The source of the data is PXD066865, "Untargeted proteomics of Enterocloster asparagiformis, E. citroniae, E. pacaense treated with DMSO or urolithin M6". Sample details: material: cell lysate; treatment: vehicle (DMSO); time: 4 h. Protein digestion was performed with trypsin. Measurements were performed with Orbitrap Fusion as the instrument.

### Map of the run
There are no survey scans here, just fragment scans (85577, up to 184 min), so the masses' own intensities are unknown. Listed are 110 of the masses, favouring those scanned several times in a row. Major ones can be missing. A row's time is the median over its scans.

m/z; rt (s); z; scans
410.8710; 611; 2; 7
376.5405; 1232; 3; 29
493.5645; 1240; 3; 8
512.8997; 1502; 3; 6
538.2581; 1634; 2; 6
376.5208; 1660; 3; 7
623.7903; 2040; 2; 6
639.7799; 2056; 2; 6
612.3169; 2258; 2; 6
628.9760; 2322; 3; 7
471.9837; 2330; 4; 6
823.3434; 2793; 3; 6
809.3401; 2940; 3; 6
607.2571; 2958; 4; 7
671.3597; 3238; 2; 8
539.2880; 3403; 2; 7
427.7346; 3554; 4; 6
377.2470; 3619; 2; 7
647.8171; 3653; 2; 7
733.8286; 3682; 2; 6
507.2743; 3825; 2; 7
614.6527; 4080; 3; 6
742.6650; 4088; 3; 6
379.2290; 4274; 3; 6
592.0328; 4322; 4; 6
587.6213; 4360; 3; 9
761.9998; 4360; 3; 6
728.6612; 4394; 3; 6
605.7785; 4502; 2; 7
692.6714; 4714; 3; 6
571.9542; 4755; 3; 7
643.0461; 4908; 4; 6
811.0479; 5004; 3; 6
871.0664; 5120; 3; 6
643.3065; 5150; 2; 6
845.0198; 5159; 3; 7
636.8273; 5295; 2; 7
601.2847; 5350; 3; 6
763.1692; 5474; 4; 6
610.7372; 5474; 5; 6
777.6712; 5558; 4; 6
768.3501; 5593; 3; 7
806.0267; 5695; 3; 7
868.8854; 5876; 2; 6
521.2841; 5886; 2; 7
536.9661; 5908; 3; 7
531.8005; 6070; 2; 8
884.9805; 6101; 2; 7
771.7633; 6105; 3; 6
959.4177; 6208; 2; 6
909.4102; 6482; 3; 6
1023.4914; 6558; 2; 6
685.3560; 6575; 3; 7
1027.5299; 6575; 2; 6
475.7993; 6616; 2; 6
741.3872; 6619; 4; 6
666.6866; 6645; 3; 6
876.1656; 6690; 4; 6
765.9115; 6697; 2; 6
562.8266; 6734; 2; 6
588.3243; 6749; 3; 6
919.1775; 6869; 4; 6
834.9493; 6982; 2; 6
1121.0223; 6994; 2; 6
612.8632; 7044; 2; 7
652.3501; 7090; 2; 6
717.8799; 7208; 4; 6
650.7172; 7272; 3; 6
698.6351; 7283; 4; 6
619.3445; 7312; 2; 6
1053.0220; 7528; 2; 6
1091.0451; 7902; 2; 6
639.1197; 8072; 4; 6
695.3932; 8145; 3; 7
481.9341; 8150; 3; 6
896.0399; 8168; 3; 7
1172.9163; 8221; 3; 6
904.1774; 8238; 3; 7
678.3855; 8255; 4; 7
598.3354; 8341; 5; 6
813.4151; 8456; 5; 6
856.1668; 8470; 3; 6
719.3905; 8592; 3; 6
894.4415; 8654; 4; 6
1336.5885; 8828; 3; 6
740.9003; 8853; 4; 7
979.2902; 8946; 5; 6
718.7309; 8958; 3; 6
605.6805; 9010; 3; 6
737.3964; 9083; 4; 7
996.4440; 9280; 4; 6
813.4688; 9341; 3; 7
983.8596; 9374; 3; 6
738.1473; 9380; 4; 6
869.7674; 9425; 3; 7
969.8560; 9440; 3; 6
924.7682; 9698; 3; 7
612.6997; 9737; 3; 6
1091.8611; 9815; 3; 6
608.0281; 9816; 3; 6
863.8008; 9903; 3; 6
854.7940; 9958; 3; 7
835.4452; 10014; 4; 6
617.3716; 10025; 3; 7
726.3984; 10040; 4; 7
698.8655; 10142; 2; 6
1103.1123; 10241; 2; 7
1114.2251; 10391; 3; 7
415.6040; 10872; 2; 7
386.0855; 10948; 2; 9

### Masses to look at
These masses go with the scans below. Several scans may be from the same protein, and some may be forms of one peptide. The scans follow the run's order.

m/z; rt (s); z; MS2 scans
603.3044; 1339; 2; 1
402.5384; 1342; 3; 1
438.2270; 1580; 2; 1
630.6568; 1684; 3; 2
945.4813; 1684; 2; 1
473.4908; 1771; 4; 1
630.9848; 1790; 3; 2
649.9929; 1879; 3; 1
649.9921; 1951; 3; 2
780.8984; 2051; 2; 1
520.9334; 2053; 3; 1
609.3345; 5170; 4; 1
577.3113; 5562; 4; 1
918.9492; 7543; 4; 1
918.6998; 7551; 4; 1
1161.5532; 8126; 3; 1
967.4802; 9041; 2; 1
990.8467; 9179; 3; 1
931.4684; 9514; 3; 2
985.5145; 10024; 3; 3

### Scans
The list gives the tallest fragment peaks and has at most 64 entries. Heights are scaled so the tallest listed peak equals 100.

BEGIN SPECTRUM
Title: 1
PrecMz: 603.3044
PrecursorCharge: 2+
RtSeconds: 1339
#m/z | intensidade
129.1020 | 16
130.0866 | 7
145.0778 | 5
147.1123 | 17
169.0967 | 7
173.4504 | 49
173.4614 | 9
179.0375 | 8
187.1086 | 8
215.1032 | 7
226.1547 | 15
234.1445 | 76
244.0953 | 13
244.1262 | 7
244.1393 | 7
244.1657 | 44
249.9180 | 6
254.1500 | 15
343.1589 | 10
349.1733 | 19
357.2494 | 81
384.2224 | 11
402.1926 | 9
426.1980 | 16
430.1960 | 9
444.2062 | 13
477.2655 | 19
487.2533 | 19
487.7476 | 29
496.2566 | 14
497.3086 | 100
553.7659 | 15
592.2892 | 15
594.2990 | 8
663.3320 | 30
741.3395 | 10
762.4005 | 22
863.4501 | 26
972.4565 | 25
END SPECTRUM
What each peak is: 147.1123 (y1 +K), 234.1445 (y2 +S), 349.1733 (y3 +N[Deamidated]), 477.2655 (y4 +K), 592.2892 (y5 +D), 663.3320 (y6 +A), 762.4005 (y7 +V), 863.4501 (y8 +T), 496.2566 (y9++ +Q), 553.7659 (y10++ +D), 215.1032 (b2 +VD), 343.1589 (b3 +Q), 444.2062 (b4 +T), 972.4565 (b9), 129.1020 (y1-H2O), 130.0866 (y1-NH3), 487.2533 (y9-H2O++), 487.7476 (y9-NH3++), 426.1980 (b4-H2O), 187.1086 (a2), 594.2990 (precursor-H2O++), 430.1960 (ADKN[Deamidated] internal)
Peptide matches:
- VDQTVADKN[Deamidated]SK [secure, 99%]
Protein: Conserved carboxylase domain protein (CLOSTASPAR_05435, C0D837, [Clostridium] asparagiforme)

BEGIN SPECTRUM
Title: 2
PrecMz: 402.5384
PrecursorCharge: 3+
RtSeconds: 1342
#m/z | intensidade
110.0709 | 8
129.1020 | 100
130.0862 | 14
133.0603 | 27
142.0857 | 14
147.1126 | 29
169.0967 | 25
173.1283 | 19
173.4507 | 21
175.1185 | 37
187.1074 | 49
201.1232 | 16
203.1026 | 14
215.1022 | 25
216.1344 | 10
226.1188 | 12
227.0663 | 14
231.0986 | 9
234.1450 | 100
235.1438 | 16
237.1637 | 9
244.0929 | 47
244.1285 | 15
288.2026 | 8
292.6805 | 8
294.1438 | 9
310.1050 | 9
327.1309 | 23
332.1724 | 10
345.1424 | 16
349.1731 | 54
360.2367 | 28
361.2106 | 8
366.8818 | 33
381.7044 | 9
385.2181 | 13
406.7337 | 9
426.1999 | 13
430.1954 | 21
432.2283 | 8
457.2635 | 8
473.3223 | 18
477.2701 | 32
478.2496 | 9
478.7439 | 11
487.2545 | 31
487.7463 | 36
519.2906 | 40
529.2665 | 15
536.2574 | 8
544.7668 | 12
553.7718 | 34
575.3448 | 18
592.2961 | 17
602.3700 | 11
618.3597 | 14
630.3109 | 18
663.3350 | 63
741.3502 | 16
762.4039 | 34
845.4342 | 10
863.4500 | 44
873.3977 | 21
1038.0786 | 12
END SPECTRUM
The same neutral mass as scan 1, in a different charge state and at about the same time. Recurring here: that scan's y2, y3, y4, y5, y6, y7, y8 and y10++.
What each peak is: 147.1126 (y1 +K), 234.1450 (y2 +S), 349.1731 (y3 +N[Deamidated]), 477.2701 (y4 +K), 592.2961 (y5 +D), 663.3350 (y6 +A), 332.1724 (y6++), 762.4039 (y7 +V), 381.7044 (y7++), 863.4500 (y8 +T), 432.2283 (y8++), 553.7718 (y10++ +DQ), 215.1022 (b2 +VD), 129.1020 (y1-H2O), 130.0862 (y1-NH3), 216.1344 (y2-H2O), 845.4342 (y8-H2O), 487.2545 (y9-H2O++), 487.7463 (y9-NH3++), 544.7668 (y10-H2O++), 426.1999 (b4-H2O), 187.1074 (a2), 173.1283 (TV-CO internal), 201.1232 (TV internal), 244.0929 (DQ internal), 244.1285 (DK internal), 327.1309 (DQT-H2O internal), 345.1424 (DQT internal), 430.1954 (ADKN[Deamidated] internal)
Peptide matches:
- VDQTVADKN[Deamidated]SK [secure, 99%]
Protein: Conserved carboxylase domain protein (CLOSTASPAR_05435, C0D837, [Clostridium] asparagiforme)

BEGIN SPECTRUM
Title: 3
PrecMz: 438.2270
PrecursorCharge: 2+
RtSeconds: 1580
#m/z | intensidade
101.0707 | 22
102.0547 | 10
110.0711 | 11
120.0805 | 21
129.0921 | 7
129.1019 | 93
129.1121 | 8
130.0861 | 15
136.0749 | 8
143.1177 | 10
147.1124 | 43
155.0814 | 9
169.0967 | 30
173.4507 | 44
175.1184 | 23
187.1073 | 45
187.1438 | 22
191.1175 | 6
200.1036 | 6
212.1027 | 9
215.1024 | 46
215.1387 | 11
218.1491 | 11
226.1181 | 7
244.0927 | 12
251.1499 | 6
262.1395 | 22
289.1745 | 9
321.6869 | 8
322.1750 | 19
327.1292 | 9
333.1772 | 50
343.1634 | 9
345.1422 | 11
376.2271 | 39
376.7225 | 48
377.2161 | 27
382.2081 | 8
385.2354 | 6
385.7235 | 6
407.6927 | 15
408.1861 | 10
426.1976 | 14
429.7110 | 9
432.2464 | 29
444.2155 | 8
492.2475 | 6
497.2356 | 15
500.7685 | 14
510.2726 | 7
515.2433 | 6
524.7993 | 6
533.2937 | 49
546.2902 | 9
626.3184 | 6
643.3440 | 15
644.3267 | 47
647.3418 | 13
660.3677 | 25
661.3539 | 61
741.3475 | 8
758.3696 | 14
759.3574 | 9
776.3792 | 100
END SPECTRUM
Relative to scan 2, the neutral mass is about 330.15 Da lighter. Shared peaks include that scan's b2 and y1. Moved by the same mass: that scan's y5 to 262.1395 (y2 here), y6 to 333.1772 (y3 here), y7 to 432.2464 (y4 here), y8 to 533.2937 (y5 here).
What each peak is: 147.1124 (y1 +K), 262.1395 (y2 +D), 333.1772 (y3 +A), 432.2464 (y4 +V), 533.2937 (y5 +T), 661.3539 (y6 +Q), 776.3792 (y7 +D), 215.1024 (b2 +VD), 343.1634 (b3 +Q), 444.2155 (b4 +T), 129.1019 (y1-H2O), 130.0861 (y1-NH3), 643.3440 (y6-H2O), 644.3267 (y6-NH3), 322.1750 (y6-H2O++), 758.3696 (y7-H2O), 759.3574 (y7-NH3), 426.1976 (b4-H2O), 187.1073 (a2), 429.7110 (precursor-NH3++), 244.0927 (DQ internal), 327.1292 (DQT-H2O internal), 345.1422 (DQT internal), 101.0707 (Imm-Q)
Peptide matches:
- VDQTVADK [secure, 99%]
Protein: Conserved carboxylase domain protein (CLOSTASPAR_05435, C0D837, [Clostridium] asparagiforme)

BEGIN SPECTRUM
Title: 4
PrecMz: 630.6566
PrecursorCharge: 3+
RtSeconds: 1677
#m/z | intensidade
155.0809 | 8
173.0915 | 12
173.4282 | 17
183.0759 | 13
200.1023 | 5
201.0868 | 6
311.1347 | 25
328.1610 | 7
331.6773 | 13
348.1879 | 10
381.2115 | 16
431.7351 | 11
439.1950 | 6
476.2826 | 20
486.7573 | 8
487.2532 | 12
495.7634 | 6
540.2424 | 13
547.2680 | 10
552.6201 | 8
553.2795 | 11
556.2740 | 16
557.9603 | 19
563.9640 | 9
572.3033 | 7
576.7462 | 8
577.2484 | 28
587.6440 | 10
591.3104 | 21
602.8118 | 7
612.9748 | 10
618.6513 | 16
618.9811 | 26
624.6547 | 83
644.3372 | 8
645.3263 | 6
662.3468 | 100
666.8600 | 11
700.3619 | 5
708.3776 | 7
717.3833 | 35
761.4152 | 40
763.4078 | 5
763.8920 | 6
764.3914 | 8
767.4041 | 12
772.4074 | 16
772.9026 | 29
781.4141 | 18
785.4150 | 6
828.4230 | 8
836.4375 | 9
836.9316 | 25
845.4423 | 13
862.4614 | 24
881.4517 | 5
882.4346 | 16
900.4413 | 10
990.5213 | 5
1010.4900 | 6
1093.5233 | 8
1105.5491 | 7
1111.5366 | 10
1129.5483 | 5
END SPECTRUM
What each peak is: 348.1879 (y3 +NSK), 476.2826 (y4 +K), 591.3104 (y5 +D), 662.3468 (y6 +A), 331.6773 (y6++), 761.4152 (y7 +V), 381.2115 (y7++), 862.4614 (y8 +T), 431.7351 (y8++), 990.5213 (y9 +Q), 495.7634 (y9++), 1105.5491 (y10 +D), 553.2795 (y10++), 602.8118 (y11++ +V), 666.8600 (y12++ +K), 717.3833 (y13++ +T), 781.4141 (y14++ +Q), 845.4423 (y15++ +Q), 563.9640 (y15+++), 587.6440 (y16+++ +A), 201.0868 (b2 +EA), 785.4150 (b7), 900.4413 (b8 +D), 1129.5483 (b10 +QT), 644.3372 (y6-H2O), 645.3263 (y6-NH3), 486.7573 (y9-H2O++), 487.2532 (y9-NH3++), 708.3776 (y13-H2O++), 772.4074 (y14-H2O++), 772.9026 (y14-NH3++), 836.4375 (y15-H2O++), 836.9316 (y15-NH3++), 183.0759 (b2-H2O), 311.1347 (b3-H2O), 439.1950 (b4-H2O), 540.2424 (b5-H2O), 767.4041 (b7-H2O), 882.4346 (b8-H2O), 1010.4900 (b9-H2O), 1111.5366 (b10-H2O), 556.2740 (b10-H2O++), 173.0915 (a2), 624.6547 (precursor-H2O+++), 200.1023 (AQ internal), 328.1610 (AQQ internal)
Peptide matches:
- EAQQTKVDQTVADKNSK [secure, 99%]
Protein: Conserved carboxylase domain protein (CLOSTASPAR_05435, C0D837, [Clostridium] asparagiforme)

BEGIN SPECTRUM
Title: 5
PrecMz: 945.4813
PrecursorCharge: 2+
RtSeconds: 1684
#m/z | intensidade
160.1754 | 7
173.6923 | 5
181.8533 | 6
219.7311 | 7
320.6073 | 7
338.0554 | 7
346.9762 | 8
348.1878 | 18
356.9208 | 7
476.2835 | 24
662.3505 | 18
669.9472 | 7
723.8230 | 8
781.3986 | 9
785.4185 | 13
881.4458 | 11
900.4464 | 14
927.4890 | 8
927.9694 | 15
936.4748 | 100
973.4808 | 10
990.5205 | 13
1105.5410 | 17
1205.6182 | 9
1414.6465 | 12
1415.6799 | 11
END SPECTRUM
Same neutral mass as scan 4, in a different charge state and at about the same time. The peaks in common include that scan's b7, b8, y3, y4, y6, y9, y10 and y14++.
What each peak is: 348.1878 (y3 +NSK), 476.2835 (y4 +K), 662.3505 (y6 +AD), 990.5205 (y9 +QTV), 1105.5410 (y10 +D), 781.3986 (y14++), 785.4185 (b7), 900.4464 (b8 +D), 973.4808 (y9-NH3), 936.4748 (precursor-H2O++)
Peptide matches:
- EAQQTKVDQTVADKNSK [probable, 90%]
Protein: Conserved carboxylase domain protein (CLOSTASPAR_05435, C0D837, [Clostridium] asparagiforme)

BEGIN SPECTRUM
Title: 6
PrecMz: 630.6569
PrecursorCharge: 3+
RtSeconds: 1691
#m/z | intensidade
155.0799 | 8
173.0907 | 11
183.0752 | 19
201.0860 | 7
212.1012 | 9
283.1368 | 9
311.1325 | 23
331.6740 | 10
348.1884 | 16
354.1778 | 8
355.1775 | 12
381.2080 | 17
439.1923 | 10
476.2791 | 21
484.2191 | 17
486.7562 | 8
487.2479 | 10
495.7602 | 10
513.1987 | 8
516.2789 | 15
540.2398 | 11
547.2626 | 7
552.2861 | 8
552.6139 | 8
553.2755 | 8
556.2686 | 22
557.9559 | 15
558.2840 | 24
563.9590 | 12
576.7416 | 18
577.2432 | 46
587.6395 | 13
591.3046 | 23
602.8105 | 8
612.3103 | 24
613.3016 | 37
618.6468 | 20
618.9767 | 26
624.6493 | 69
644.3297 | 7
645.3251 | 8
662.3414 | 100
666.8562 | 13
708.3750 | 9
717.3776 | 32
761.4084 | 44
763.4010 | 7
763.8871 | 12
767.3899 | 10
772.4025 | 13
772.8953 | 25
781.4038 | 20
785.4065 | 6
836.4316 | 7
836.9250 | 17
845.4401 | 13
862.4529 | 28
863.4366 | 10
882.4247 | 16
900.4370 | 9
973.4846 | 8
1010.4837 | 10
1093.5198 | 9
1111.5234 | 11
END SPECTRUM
Same neutral mass as scan 5, in a different charge state and at about the same time. Shared peaks include scan 5's b7, b8, y3, y4, y6 and y14++.
What each peak is: 348.1884 (y3 +NSK), 476.2791 (y4 +K), 591.3046 (y5 +D), 662.3414 (y6 +A), 331.6740 (y6++), 761.4084 (y7 +V), 381.2080 (y7++), 862.4529 (y8 +T), 495.7602 (y9++ +Q), 553.2755 (y10++ +D), 602.8105 (y11++ +V), 666.8562 (y12++ +K), 717.3776 (y13++ +T), 781.4038 (y14++ +Q), 845.4401 (y15++ +Q), 563.9590 (y15+++), 587.6395 (y16+++ +A), 201.0860 (b2 +EA), 785.4065 (b7), 900.4370 (b8 +D), 644.3297 (y6-H2O), 645.3251 (y6-NH3), 973.4846 (y9-NH3), 486.7562 (y9-H2O++), 487.2479 (y9-NH3++), 708.3750 (y13-H2O++), 772.4025 (y14-H2O++), 772.8953 (y14-NH3++), 836.4316 (y15-H2O++), 836.9250 (y15-NH3++), 183.0752 (b2-H2O), 311.1325 (b3-H2O), 439.1923 (b4-H2O), 540.2398 (b5-H2O), 767.3899 (b7-H2O), 882.4247 (b8-H2O), 1010.4837 (b9-H2O), 1111.5234 (b10-H2O), 556.2686 (b10-H2O++), 173.0907 (a2), 624.6493 (precursor-H2O+++)
Peptide matches:
- EAQQTKVDQTVADKNSK [secure, 99%]
Protein: Conserved carboxylase domain protein (CLOSTASPAR_05435, C0D837, [Clostridium] asparagiforme)

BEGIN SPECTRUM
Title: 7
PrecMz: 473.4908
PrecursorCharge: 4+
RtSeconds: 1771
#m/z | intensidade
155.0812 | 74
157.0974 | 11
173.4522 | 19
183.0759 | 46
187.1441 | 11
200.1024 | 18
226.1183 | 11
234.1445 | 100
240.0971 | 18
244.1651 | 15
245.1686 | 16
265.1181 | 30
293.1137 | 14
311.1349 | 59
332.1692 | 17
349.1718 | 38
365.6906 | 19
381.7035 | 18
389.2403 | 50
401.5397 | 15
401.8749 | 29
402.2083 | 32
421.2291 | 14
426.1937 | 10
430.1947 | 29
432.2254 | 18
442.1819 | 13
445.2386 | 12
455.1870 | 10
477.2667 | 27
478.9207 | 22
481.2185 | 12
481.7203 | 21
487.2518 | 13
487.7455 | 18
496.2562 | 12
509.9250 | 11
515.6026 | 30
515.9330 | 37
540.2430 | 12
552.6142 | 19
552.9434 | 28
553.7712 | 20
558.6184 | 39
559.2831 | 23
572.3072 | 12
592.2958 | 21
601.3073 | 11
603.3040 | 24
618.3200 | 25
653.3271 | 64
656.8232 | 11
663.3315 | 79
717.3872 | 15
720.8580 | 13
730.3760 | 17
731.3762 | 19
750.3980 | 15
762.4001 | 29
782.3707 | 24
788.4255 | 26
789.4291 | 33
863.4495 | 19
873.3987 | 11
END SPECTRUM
Compared with scan 6, the neutral mass is about 0.99 Da heavier. Shifted by that mass, divided by the ion's charge: that scan's y3 to 349.1718, y4 to 477.2667, y5 to 592.2958, y6 to 663.3315, y6++ to 332.1692.
What each peak is: 234.1445 (y2 +SK), 349.1718 (y3 +N[Deamidated]), 477.2667 (y4 +K), 592.2958 (y5 +D), 663.3315 (y6 +A), 332.1692 (y6++), 762.4001 (y7 +V), 381.7035 (y7++), 863.4495 (y8 +T), 432.2254 (y8++), 496.2562 (y9++ +Q), 553.7712 (y10++ +D), 603.3040 (y11++ +V), 445.2386 (y12+++ +K), 478.9207 (y13+++ +T), 487.2518 (y9-H2O++), 487.7455 (y9-NH3++), 183.0759 (b2-H2O), 311.1349 (b3-H2O), 540.2430 (b5-H2O), 430.1947 (ADKN[Deamidated] internal)
Peptide matches:
- EAQQTKVDQTVADKN[Deamidated]SK [secure, 99%]
Protein: Conserved carboxylase domain protein (CLOSTASPAR_05435, C0D837, [Clostridium] asparagiforme)

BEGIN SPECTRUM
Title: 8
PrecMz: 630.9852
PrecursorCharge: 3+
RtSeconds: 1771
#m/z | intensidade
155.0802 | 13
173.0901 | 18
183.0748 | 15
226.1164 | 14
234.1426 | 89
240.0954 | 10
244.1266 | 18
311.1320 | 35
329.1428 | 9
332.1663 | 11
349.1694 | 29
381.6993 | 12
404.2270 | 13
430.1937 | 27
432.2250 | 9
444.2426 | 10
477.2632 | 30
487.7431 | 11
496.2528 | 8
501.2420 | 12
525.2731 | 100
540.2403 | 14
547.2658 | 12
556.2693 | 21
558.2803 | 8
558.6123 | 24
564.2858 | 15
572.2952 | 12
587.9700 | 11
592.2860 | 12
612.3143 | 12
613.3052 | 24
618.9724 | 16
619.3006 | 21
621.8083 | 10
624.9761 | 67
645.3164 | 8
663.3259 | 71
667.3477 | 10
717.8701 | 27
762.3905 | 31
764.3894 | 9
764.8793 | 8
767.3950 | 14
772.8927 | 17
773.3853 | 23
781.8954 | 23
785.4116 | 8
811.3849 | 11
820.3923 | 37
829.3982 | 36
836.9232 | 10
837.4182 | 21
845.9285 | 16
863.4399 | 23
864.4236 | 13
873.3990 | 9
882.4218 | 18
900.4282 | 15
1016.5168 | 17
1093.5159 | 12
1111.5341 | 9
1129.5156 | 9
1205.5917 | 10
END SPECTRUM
The same neutral mass as scan 7, in a different charge state and at about the same time. Recurring here: scan 7's y5, y6, y6++, y7, y7++, y8, y8++ and y9++.
What each peak is: 234.1426 (y2 +SK), 349.1694 (y3 +N[Deamidated]), 477.2632 (y4 +K), 592.2860 (y5 +D), 663.3259 (y6 +A), 332.1663 (y6++), 762.3905 (y7 +V), 381.6993 (y7++), 863.4399 (y8 +T), 432.2250 (y8++), 496.2528 (y9++ +Q), 1205.5917 (y11 +VD), 667.3477 (y12++ +K), 717.8701 (y13++ +T), 781.8954 (y14++ +Q), 845.9285 (y15++ +Q), 564.2858 (y15+++), 587.9700 (y16+++ +A), 329.1428 (b3 +EAQ), 785.4116 (b7), 900.4282 (b8 +D), 829.3982 (b15++), 645.3164 (y6-H2O), 487.7431 (y9-NH3++), 772.8927 (y14-H2O++), 773.3853 (y14-NH3++), 836.9232 (y15-H2O++), 837.4182 (y15-NH3++), 183.0748 (b2-H2O), 311.1320 (b3-H2O), 540.2403 (b5-H2O), 767.3950 (b7-H2O), 882.4218 (b8-H2O), 1111.5341 (b10-H2O), 556.2693 (b10-H2O++), 820.3923 (b15-H2O++), 173.0901 (a2), 624.9761 (precursor-H2O+++), 244.1266 (DK internal), 444.2426 (TKVD internal)
Peptide matches:
- EAQQTKVDQTVADKN[Deamidated]SK [secure, 99%]
Protein: Conserved carboxylase domain protein (CLOSTASPAR_05435, C0D837, [Clostridium] asparagiforme)

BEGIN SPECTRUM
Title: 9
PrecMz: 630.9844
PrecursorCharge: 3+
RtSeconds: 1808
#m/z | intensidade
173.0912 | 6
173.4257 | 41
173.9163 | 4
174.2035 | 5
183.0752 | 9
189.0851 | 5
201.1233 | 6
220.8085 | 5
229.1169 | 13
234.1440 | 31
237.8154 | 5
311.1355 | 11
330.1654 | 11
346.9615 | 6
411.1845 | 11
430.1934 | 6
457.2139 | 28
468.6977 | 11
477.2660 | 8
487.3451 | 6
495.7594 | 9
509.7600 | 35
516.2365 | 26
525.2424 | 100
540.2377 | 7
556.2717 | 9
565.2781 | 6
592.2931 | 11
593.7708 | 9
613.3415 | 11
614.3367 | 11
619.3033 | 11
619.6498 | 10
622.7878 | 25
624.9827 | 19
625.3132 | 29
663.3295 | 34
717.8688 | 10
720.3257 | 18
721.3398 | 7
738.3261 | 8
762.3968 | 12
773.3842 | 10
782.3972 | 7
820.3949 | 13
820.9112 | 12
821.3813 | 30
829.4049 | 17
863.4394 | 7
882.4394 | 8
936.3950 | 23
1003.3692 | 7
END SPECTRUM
Same precursor as scan 8. The peaks in common include scan 8's b15++, y2, y4, y5, y6, y7, y8 and y13++.
What each peak is: 234.1440 (y2 +SK), 477.2660 (y4 +KN[Deamidated]), 592.2931 (y5 +D), 663.3295 (y6 +A), 762.3968 (y7 +V), 863.4394 (y8 +T), 717.8688 (y13++), 565.2781 (b10++), 829.4049 (b15++), 773.3842 (y14-NH3++), 183.0752 (b2-H2O), 311.1355 (b3-H2O), 540.2377 (b5-H2O), 882.4394 (b8-H2O), 556.2717 (b10-H2O++), 820.3949 (b15-H2O++), 173.0912 (a2), 624.9827 (precursor-H2O+++), 625.3132 (precursor-NH3+++), 430.1934 (ADKN[Deamidated] internal)
Peptide matches:
- EAQQTKVDQTVADKN[Deamidated]SK [probable, 90%]
Protein: Conserved carboxylase domain protein (CLOSTASPAR_05435, C0D837, [Clostridium] asparagiforme)

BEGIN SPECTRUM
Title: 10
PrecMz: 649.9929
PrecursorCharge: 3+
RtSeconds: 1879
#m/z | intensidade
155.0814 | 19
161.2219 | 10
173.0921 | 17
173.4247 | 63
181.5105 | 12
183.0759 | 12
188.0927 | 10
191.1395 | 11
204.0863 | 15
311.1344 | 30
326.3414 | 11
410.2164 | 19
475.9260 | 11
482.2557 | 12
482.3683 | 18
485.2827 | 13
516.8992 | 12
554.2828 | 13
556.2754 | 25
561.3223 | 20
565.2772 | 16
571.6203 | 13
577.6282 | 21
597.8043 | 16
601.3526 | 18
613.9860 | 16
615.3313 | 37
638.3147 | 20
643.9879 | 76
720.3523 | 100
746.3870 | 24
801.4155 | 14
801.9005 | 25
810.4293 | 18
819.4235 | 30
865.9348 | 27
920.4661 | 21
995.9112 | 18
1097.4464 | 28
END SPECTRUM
What each peak is: 720.3523 (y6), 819.4235 (y7 +V), 410.2164 (y7++), 920.4661 (y8 +T), 746.3870 (y13++), 565.2772 (b10++), 801.4155 (y7-H2O), 801.9005 (y14-NH3++), 865.9348 (y15-NH3++), 183.0759 (b2-H2O), 311.1344 (b3-H2O), 556.2754 (b10-H2O++), 173.0921 (a2), 643.9879 (precursor-H2O+++)
Peptide matches:
- EAQQTKVDQTVADK[Carboxymethyl]NSK [outside chance, 20%]
- EAQQTKVDQTVADKNSK[Carboxymethyl] [outside chance, 15%]
The peaks do not settle the modification site.
Protein: Conserved carboxylase domain protein (CLOSTASPAR_05435, C0D837, [Clostridium] asparagiforme), if the peptide is right

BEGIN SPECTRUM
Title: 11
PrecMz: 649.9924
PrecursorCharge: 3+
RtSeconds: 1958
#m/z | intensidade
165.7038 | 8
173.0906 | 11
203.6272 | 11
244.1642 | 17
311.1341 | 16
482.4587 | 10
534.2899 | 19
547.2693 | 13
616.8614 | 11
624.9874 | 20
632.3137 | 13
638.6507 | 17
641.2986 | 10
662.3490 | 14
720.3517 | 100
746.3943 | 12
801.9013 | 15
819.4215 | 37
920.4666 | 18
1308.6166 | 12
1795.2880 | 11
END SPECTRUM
What each peak is: 534.2899 (y4), 720.3517 (y6 +AD), 819.4215 (y7 +V), 920.4666 (y8 +T), 746.3943 (y13++), 801.9013 (y14-NH3++), 311.1341 (b3-H2O), 173.0906 (a2)
Peptide matches:
- EAQQTKVDQTVADK[Carboxymethyl]NSK [outside chance, 35%]
Protein: Conserved carboxylase domain protein (CLOSTASPAR_05435, C0D837, [Clostridium] asparagiforme), if the peptide is right

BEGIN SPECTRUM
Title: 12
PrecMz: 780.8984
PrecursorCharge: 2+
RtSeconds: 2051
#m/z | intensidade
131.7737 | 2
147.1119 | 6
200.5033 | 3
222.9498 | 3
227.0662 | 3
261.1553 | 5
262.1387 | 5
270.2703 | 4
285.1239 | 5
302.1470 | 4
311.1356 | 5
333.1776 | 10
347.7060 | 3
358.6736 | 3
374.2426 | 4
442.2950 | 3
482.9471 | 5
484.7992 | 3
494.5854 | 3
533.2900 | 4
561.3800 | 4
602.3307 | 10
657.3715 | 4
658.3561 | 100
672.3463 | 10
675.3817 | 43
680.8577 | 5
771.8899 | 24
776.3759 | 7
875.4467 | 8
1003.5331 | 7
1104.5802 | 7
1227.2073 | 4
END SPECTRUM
Relative to scan 4, the neutral mass is about 329.17 Da lighter. Moved by the same mass: scan 4's y4 to 147.1119 (y1 here), y5 to 262.1387 (y2 here), y6 to 333.1776 (y3 here), y8 to 533.2900 (y5 here), y10 to 776.3759 (y7 here).
What each peak is: 147.1119 (y1 +K), 262.1387 (y2 +D), 333.1776 (y3 +A), 533.2900 (y5 +TV), 776.3759 (y7 +DQ), 875.4467 (y8 +V), 1003.5331 (y9 +K), 1104.5802 (y10 +T), 680.8577 (y12++ +QQ), 672.3463 (y12-NH3++), 311.1356 (b3-H2O), 771.8899 (precursor-H2O++)
Peptide matches:
- EAQQTKVDQTVADK [secure, 99%]
Protein: Conserved carboxylase domain protein (CLOSTASPAR_05435, C0D837, [Clostridium] asparagiforme)

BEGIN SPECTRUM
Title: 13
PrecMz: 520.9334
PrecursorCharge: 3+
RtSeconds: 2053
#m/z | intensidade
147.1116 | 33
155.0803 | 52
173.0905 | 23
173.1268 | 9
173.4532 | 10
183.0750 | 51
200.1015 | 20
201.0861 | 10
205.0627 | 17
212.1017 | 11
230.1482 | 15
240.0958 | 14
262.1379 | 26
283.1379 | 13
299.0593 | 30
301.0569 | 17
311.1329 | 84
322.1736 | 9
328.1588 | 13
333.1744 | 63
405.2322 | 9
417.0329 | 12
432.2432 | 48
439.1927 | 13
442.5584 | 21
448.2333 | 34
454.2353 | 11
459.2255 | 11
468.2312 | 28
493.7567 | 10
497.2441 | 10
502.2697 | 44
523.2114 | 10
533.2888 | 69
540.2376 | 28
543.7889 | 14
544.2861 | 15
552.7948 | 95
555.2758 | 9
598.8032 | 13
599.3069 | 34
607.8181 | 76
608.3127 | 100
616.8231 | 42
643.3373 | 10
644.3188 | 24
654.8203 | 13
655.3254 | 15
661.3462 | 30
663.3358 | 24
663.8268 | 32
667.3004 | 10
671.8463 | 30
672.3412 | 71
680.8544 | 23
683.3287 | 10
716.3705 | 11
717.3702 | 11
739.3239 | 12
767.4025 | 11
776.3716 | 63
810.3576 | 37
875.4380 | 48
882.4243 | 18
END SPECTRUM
The same neutral mass as scan 12, in a different charge state and at about the same time. Shared peaks include scan 12's y1, y2, y3, y5, y7, y8 and y12++.
What each peak is: 147.1116 (y1 +K), 262.1379 (y2 +D), 333.1744 (y3 +A), 432.2432 (y4 +V), 533.2888 (y5 +T), 661.3462 (y6 +Q), 776.3716 (y7 +D), 875.4380 (y8 +V), 502.2697 (y9++ +K), 552.7948 (y10++ +T), 616.8231 (y11++ +Q), 680.8544 (y12++ +Q), 454.2353 (y12+++), 716.3705 (y13++ +A), 201.0861 (b2 +EA), 643.3373 (y6-H2O), 644.3188 (y6-NH3), 322.1736 (y6-H2O++), 493.7567 (y9-NH3++), 543.7889 (y10-H2O++), 544.2861 (y10-NH3++), 607.8181 (y11-H2O++), 608.3127 (y11-NH3++), 671.8463 (y12-H2O++), 672.3412 (y12-NH3++), 183.0750 (b2-H2O), 311.1329 (b3-H2O), 439.1927 (b4-H2O), 540.2376 (b5-H2O), 767.4025 (b7-H2O), 882.4243 (b8-H2O), 173.0905 (a2), 200.1015 (AQ internal), 230.1482 (TK internal), 328.1588 (AQQ internal)
Peptide matches:
- EAQQTKVDQTVADK [secure, 99%]
Protein: Conserved carboxylase domain protein (CLOSTASPAR_05435, C0D837, [Clostridium] asparagiforme)

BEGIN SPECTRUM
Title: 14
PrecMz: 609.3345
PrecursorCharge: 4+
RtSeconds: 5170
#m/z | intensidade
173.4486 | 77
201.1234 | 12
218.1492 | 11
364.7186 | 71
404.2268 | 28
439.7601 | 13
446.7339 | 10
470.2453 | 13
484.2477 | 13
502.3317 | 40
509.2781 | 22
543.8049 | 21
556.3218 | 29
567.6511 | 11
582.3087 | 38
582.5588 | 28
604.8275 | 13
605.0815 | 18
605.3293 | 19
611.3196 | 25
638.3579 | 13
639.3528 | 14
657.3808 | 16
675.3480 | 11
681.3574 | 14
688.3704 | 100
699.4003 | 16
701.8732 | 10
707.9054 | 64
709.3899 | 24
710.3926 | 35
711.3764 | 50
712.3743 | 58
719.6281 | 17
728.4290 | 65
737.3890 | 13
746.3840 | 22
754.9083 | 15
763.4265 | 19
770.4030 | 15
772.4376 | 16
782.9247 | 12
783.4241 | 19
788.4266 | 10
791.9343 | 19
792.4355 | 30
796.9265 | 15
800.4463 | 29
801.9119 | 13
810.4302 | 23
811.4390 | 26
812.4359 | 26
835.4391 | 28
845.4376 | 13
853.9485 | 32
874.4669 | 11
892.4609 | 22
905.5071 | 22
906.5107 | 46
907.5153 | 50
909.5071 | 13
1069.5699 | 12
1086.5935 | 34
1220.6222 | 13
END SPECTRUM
What each peak is: 502.3317 (y4), 728.4290 (y6 +PE), 364.7186 (y6++), 1086.5935 (y9 +PFN), 543.8049 (y9++), 657.3808 (y11++ +VK), 707.9054 (y12++ +T), 800.4463 (y14++ +GQ), 688.3704 (b6), 835.4391 (b7 +F), 892.4609 (b8 +G), 446.7339 (b8++), 1220.6222 (b11 +QTV), 796.9265 (b14++ +KPF), 853.9485 (b15++ +N), 1069.5699 (y9-NH3), 763.4265 (y13-NH3++), 791.9343 (y14-NH3++), 845.4376 (b15-NH3++), 604.8275 (precursor-H2O++++), 605.0815 (precursor-NH3++++), 201.1234 (TV internal), 605.3293 (precursor-NH3++++ M+1), 792.4355 (y14-NH3++ M+1)
Peptide matches:
- KIM[Oxidation]LGEFGQTVKPFNPEVQKK [secure, 99%]
Protein: Conserved carboxylase domain protein (CLOSTASPAR_05435, C0D837, [Clostridium] asparagiforme)

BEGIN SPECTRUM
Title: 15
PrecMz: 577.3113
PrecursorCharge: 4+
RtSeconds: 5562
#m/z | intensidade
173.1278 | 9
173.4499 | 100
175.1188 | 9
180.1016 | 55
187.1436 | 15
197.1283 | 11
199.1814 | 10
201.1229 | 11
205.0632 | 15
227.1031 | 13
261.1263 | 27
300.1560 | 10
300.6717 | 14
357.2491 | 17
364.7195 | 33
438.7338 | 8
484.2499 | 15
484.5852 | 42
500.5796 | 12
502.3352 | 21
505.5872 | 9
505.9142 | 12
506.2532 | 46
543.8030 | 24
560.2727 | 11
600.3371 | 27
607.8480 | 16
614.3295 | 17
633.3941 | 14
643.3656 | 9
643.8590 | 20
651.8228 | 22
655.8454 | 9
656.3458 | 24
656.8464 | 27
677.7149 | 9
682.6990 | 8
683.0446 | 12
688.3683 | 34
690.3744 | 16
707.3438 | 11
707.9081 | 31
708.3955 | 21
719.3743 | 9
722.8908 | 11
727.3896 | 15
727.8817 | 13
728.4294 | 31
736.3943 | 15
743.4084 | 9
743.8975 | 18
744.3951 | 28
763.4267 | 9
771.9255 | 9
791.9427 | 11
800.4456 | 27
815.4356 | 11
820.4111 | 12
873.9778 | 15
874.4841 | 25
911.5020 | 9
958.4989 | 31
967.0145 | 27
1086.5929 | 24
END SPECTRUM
Compared with scan 14, this peptide measures about 128.09 Da lighter. The peaks in common include that scan's y4, y6, y6++, y9, y9++, y12++ and y14++. Shifted by that mass: scan 14's b6 to 560.2727 (b5 here), b7 to 707.3438 (b6 here).
What each peak is: 502.3352 (y4), 728.4294 (y6 +PE), 364.7195 (y6++), 1086.5929 (y9 +PFN), 543.8030 (y9++), 607.8480 (y10++ +K), 707.9081 (y12++ +TV), 771.9255 (y13++ +Q), 800.4456 (y14++ +G), 873.9778 (y15++ +F), 967.0145 (y17++ +GE), 682.6990 (y18+++ +L), 261.1263 (b2 +IM[Oxidation]), 560.2727 (b5 +LGE), 707.3438 (b6 +F), 763.4267 (y13-NH3++), 791.9427 (y14-NH3++), 958.4989 (y17-NH3++), 197.1283 (b2-CH4SO), 300.1560 (LGE internal), 874.4841 (y15++ M+1)
Peptide matches:
- IM[Oxidation]LGEFGQTVKPFNPEVQKK [secure, 99%]
Protein: Conserved carboxylase domain protein (CLOSTASPAR_05435, C0D837, [Clostridium] asparagiforme)

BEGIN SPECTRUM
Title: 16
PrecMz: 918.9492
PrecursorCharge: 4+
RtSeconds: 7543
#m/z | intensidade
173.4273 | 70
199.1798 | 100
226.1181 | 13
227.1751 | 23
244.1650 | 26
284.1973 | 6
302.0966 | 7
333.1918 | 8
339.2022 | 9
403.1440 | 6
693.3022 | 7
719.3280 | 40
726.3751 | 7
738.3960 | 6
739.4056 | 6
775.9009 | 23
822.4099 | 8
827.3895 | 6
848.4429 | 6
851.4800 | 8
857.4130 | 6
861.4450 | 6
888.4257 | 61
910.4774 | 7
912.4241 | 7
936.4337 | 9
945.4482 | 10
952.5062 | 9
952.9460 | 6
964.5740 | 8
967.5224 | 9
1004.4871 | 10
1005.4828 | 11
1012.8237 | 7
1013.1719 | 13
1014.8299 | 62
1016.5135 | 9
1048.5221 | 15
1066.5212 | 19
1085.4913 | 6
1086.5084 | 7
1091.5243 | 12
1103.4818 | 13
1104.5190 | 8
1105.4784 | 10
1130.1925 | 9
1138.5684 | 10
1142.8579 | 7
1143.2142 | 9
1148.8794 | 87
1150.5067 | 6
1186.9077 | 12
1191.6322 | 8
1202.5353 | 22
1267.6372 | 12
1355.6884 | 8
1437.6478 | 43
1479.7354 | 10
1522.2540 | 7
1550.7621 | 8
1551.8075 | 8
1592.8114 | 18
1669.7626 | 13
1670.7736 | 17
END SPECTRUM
What each peak is: 333.1918 (y2 +WK), 693.3022 (y5 +C[+58.0055]AQ), 936.4337 (y7 +KD), 1437.6478 (y11), 719.3280 (y11++), 888.4257 (y14++ +PQL), 952.9460 (y15++ +E), 1014.8299 (y25+++), 1048.5221 (y26+++ +T), 1091.5243 (y27+++ +E), 1148.8794 (y29+++ +GD), 227.1751 (b2 +II), 284.1973 (b3 +G), 726.3751 (b7), 199.1798 (a2), 226.1181 (PQ internal), 302.0966 (GDE internal), 339.2022 (PQL internal), 403.1440 (GDET internal)
Peptide matches:
- IIGDETPITC[+58.0055]RPADLIEPQLPQFEKDC[+58.0055]AQWK selected as M+2 [probable, 90%]
Protein: Conserved carboxylase domain protein (CLOSTASPAR_05435, C0D837, [Clostridium] asparagiforme)

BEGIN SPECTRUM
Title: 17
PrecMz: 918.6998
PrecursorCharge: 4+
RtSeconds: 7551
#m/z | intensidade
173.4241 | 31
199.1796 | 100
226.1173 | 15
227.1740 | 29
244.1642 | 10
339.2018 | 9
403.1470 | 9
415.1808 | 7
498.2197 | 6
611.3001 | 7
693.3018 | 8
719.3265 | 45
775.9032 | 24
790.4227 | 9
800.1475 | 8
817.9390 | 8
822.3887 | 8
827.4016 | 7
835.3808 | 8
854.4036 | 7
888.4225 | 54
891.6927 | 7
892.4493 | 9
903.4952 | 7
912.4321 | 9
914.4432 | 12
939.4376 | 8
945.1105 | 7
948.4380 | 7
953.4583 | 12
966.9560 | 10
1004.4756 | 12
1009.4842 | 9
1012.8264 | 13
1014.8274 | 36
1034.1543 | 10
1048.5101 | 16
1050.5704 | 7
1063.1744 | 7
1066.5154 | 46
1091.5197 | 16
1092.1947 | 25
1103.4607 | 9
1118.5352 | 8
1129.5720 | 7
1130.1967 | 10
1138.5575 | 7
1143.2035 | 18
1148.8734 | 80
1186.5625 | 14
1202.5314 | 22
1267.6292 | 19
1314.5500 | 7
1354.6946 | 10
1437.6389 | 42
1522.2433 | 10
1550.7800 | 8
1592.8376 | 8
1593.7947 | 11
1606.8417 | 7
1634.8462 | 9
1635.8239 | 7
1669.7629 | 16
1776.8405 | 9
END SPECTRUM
What each peak is: 693.3018 (y5), 1437.6389 (y11), 719.3265 (y11++), 888.4225 (y14++ +PQL), 1009.4842 (y16++ +IE), 1014.8274 (y25+++), 1048.5101 (y26+++ +T), 1091.5197 (y27+++ +E), 1148.8734 (y29+++ +GD), 1186.5625 (y30+++ +I), 227.1740 (b2 +II), 827.4016 (b15++), 611.3001 (b6-H2O), 1635.8239 (b15-H2O), 199.1796 (a2), 226.1173 (PQ internal), 339.2018 (PQL internal), 403.1470 (GDET internal), 415.1808 (IGDE internal)
Peptide matches:
- IIGDETPITC[+58.0055]RPADLIEPQLPQFEKDC[+58.0055]AQWK selected as M+1 [probable, 90%]
Protein: Conserved carboxylase domain protein (CLOSTASPAR_05435, C0D837, [Clostridium] asparagiforme)

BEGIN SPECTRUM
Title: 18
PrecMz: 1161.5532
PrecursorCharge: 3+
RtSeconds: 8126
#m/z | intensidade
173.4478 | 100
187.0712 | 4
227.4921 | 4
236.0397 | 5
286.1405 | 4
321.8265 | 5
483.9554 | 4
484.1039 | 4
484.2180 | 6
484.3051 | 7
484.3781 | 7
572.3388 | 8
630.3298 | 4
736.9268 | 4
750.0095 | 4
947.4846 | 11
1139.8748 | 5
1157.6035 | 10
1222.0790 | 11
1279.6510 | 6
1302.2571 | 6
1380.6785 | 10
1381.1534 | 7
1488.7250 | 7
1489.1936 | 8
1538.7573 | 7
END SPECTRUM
What each peak is: no assignments
Peptide matches: unassigned

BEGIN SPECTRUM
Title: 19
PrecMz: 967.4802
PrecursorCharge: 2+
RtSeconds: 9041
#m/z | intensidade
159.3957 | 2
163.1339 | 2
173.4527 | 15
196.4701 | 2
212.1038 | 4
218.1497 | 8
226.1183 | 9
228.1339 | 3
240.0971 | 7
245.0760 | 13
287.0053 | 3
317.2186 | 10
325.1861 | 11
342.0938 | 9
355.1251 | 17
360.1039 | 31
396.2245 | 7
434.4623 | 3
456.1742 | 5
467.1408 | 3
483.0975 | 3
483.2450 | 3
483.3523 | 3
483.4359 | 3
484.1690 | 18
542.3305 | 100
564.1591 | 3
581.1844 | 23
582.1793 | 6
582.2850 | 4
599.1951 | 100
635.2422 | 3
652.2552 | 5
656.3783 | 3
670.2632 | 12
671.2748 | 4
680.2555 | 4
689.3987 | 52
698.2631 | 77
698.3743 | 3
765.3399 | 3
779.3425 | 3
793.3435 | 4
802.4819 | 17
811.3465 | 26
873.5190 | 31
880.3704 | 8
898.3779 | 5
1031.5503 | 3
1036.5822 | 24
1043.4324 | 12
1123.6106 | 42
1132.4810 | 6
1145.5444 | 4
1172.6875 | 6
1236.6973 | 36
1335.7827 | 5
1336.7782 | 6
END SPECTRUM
What each peak is: 218.1497 (y2 +AK), 317.2186 (y3 +V), 542.3305 (y5 +PQ), 689.3987 (y6 +F), 802.4819 (y7 +L), 873.5190 (y8 +A), 1036.5822 (y9 +Y), 1123.6106 (y10 +S), 1236.6973 (y11 +L), 240.0971 (b2 +[Gln->pyro-Glu]-QQ), 355.1251 (b3 +D), 484.1690 (b4 +E), 599.1951 (b5 +D), 698.2631 (b6 +V), 811.3465 (b7 +L), 898.3779 (b8 +S), 1132.4810 (b10 +YA), 467.1408 (b4-NH3), 581.1844 (b5-H2O), 680.2555 (b6-H2O), 793.3435 (b7-H2O), 880.3704 (b8-H2O), 1043.4324 (b9-H2O), 212.1038 (a2), 456.1742 (a4), 670.2632 (a6), 226.1183 (PQ internal), 228.1339 (QV internal), 245.0760 (DE internal), 325.1861 (PQV internal), 342.0938 (DED-H2O internal), 360.1039 (DED internal), 396.2245 (PQVA internal)
Peptide matches:
- [Gln->pyro-Glu]-QQDEDVLSYALFPQVAK [secure, 99%]
Protein: Conserved carboxylase domain protein (CLOSTASPAR_05435, C0D837, [Clostridium] asparagiforme)

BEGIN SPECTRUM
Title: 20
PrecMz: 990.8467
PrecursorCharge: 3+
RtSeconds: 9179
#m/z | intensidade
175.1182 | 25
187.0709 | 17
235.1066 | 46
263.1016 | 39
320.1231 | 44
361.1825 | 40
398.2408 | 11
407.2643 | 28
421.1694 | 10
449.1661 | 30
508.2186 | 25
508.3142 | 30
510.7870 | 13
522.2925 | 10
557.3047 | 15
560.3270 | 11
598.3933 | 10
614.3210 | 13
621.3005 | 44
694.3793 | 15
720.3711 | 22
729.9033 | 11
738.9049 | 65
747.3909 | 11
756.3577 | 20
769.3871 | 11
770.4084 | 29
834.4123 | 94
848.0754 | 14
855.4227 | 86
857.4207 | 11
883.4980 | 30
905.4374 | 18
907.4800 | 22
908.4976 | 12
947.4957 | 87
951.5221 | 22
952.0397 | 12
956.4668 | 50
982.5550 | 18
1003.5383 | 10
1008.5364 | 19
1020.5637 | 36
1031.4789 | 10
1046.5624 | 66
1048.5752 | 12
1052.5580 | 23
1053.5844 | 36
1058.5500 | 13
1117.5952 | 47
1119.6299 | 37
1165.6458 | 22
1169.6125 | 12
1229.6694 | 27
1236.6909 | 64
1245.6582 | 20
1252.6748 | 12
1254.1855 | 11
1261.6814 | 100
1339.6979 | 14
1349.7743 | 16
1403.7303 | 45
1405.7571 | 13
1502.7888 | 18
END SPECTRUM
What each peak is: 175.1182 (y1 +R), 361.1825 (y3 +GE), 508.2186 (y4 +M[Oxidation]), 621.3005 (y5 +I), 720.3711 (y6 +V), 834.4123 (y7 +N), 947.4957 (y8 +L), 1046.5624 (y9 +V), 1117.5952 (y10 +A), 1245.6582 (y11 +Q), 1403.7303 (y13 +GT), 1502.7888 (y14 +V), 1058.5500 (y20++), 1261.6814 (y24++), 263.1016 (b2 +DF), 320.1231 (b3 +G), 449.1661 (b4 +E), 756.3577 (b7 +PPL), 855.4227 (b8 +V), 956.4668 (b9 +T), 557.3047 (y5-CH4SO), 770.4084 (y7-CH4SO), 883.4980 (y8-CH4SO), 614.3210 (y11-H2O++), 907.4800 (y17-NH3++), 1252.6748 (y24-H2O++), 235.1066 (a2), 421.1694 (a4), 187.0709 (GE internal), 398.2408 (QIVG internal), 407.2643 (PPLV internal), 508.3142 (PPLVT internal)
Peptide matches:
- DFGEPPLVTPSSQIVGTQAVLNVIM[Oxidation]GER [secure, 99%]
Protein: Conserved carboxylase domain protein (CLOSTASPAR_05435, C0D837, [Clostridium] asparagiforme)

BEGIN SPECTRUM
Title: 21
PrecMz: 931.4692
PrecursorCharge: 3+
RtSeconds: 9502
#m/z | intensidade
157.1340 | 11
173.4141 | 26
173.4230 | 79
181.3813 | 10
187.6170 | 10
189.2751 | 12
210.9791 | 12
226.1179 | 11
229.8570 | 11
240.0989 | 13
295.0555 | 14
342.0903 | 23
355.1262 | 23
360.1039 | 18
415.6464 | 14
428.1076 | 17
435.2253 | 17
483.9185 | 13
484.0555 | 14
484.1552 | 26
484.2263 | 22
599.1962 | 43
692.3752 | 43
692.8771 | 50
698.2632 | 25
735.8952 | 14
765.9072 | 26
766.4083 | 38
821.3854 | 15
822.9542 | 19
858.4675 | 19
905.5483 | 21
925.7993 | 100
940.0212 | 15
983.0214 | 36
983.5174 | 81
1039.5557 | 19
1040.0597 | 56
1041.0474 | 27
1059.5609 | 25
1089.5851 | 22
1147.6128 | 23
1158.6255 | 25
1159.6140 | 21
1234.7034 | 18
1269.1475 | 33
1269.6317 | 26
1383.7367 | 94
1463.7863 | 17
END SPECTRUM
What each peak is: 1059.5609 (y8), 1158.6255 (y9 +V), 1383.7367 (y11 +PQ), 692.3752 (y11++), 765.9072 (y12++ +F), 983.0214 (y16++), 1039.5557 (y17++ +L), 240.0989 (b2-NH3), 355.1262 (b3-NH3), 599.1962 (b5-NH3), 698.2632 (b6-NH3), 925.7993 (precursor-NH3+++), 342.0903 (DED-H2O internal), 360.1039 (DED internal), 435.2253 (LSYA internal), 692.8771 (y11++ M+1), 766.4083 (y12++ M+1), 983.5174 (y16++ M+1)
Peptide matches:
- QQDEDVLSYALFPQVAKDFFIYR [probable, 90%]
Protein: Conserved carboxylase domain protein (CLOSTASPAR_05435, C0D837, [Clostridium] asparagiforme)

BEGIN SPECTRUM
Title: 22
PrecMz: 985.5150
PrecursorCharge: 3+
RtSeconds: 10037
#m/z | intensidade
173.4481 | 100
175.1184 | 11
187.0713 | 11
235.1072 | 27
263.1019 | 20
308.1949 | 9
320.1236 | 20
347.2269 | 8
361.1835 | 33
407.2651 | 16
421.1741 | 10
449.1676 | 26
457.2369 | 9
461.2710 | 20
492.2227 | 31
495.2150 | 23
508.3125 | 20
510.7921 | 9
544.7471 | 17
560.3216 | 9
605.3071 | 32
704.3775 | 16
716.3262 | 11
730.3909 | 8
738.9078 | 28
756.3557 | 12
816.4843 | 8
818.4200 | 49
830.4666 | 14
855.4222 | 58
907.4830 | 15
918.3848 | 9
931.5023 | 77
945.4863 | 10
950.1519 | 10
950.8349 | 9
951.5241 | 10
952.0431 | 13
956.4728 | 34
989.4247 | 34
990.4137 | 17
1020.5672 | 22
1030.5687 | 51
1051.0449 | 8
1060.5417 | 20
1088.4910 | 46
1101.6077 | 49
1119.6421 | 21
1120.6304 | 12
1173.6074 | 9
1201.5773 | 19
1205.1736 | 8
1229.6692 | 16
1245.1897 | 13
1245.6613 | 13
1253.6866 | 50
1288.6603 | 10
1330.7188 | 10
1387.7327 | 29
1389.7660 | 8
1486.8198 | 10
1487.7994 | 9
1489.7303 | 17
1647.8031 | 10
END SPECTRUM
Compared with scan 20, this peptide measures about 16.00 Da lighter. Recurring here: that scan's b2, b3, b4, b7, b8, b9, y1 and y3. Moved by the same mass: that scan's y4 to 492.2227, y5 to 605.3071, y6 to 704.3775, y7 to 818.4200, y8 to 931.5023.
What each peak is: 175.1184 (y1 +R), 361.1835 (y3 +GE), 492.2227 (y4 +M), 605.3071 (y5 +I), 704.3775 (y6 +V), 818.4200 (y7 +N), 931.5023 (y8 +L), 1030.5687 (y9 +V), 1101.6077 (y10 +A), 1229.6692 (y11 +Q), 1330.7188 (y12 +T), 1387.7327 (y13 +G), 1486.8198 (y14 +V), 1205.1736 (y23++), 1253.6866 (y24++ +P), 263.1019 (b2 +DF), 320.1236 (b3 +G), 449.1676 (b4 +E), 756.3557 (b7 +PPL), 855.4222 (b8 +V), 956.4728 (b9 +T), 1245.1897 (y24-NH3++), 235.1072 (a2), 421.1741 (a4), 187.0713 (GE internal), 308.1949 (PPL internal), 407.2651 (PPLV internal), 508.3125 (PPLVT internal)
Peptide matches:
- DFGEPPLVTPSSQIVGTQAVLNVIMGER [secure, 99%]
Protein: Conserved carboxylase domain protein (CLOSTASPAR_05435, C0D837, [Clostridium] asparagiforme)

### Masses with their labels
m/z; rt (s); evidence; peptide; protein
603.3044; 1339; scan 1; VDQTVADKN[Deamidated]SK; Conserved carboxylase domain protein (C0D837)
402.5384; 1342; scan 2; VDQTVADKN[Deamidated]SK; Conserved carboxylase domain protein (C0D837)
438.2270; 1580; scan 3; VDQTVADK; Conserved carboxylase domain protein (C0D837)
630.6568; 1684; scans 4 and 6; EAQQTKVDQTVADKNSK; Conserved carboxylase domain protein (C0D837)
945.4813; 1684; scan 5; EAQQTKVDQTVADKNSK; Conserved carboxylase domain protein (C0D837)
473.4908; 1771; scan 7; EAQQTKVDQTVADKN[Deamidated]SK; Conserved carboxylase domain protein (C0D837)
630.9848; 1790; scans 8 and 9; EAQQTKVDQTVADKN[Deamidated]SK; Conserved carboxylase domain protein (C0D837)
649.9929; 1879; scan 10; EAQQTKVDQTVADK[Carboxymethyl]NSK (only a guess); Conserved carboxylase domain protein (C0D837), if the peptide is right
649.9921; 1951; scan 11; EAQQTKVDQTVADK[Carboxymethyl]NSK (only a guess); Conserved carboxylase domain protein (C0D837), if the peptide is right
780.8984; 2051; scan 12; EAQQTKVDQTVADK; Conserved carboxylase domain protein (C0D837)
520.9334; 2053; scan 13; EAQQTKVDQTVADK; Conserved carboxylase domain protein (C0D837)
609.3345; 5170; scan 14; KIM[Oxidation]LGEFGQTVKPFNPEVQKK; Conserved carboxylase domain protein (C0D837)
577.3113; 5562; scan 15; IM[Oxidation]LGEFGQTVKPFNPEVQKK; Conserved carboxylase domain protein (C0D837)
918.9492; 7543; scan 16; IIGDETPITC[+58.0055]RPADLIEPQLPQFEKDC[+58.0055]AQWK selected as M+2; Conserved carboxylase domain protein (C0D837)
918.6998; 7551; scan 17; IIGDETPITC[+58.0055]RPADLIEPQLPQFEKDC[+58.0055]AQWK selected as M+1; Conserved carboxylase domain protein (C0D837)
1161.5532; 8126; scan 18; unknown; -
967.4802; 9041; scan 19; [Gln->pyro-Glu]-QQDEDVLSYALFPQVAK; Conserved carboxylase domain protein (C0D837)
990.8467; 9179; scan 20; DFGEPPLVTPSSQIVGTQAVLNVIM[Oxidation]GER; Conserved carboxylase domain protein (C0D837)
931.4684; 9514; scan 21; QQDEDVLSYALFPQVAKDFFIYR; Conserved carboxylase domain protein (C0D837)
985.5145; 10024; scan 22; DFGEPPLVTPSSQIVGTQAVLNVIMGER; Conserved carboxylase domain protein (C0D837)

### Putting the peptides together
- Scans 1, 2, 3, 4, 5, 6, 7, 8, 9, 12, 13, 14, 15, 16, 17, 19, 20, 21 and 22: 10 peptides of Conserved carboxylase domain protein (CLOSTASPAR_05435, C0D837, [Clostridium] asparagiforme). These scans cover residues 338-365 and 375-466 of its 470 residues. Scans 10 and 11 may belong here too.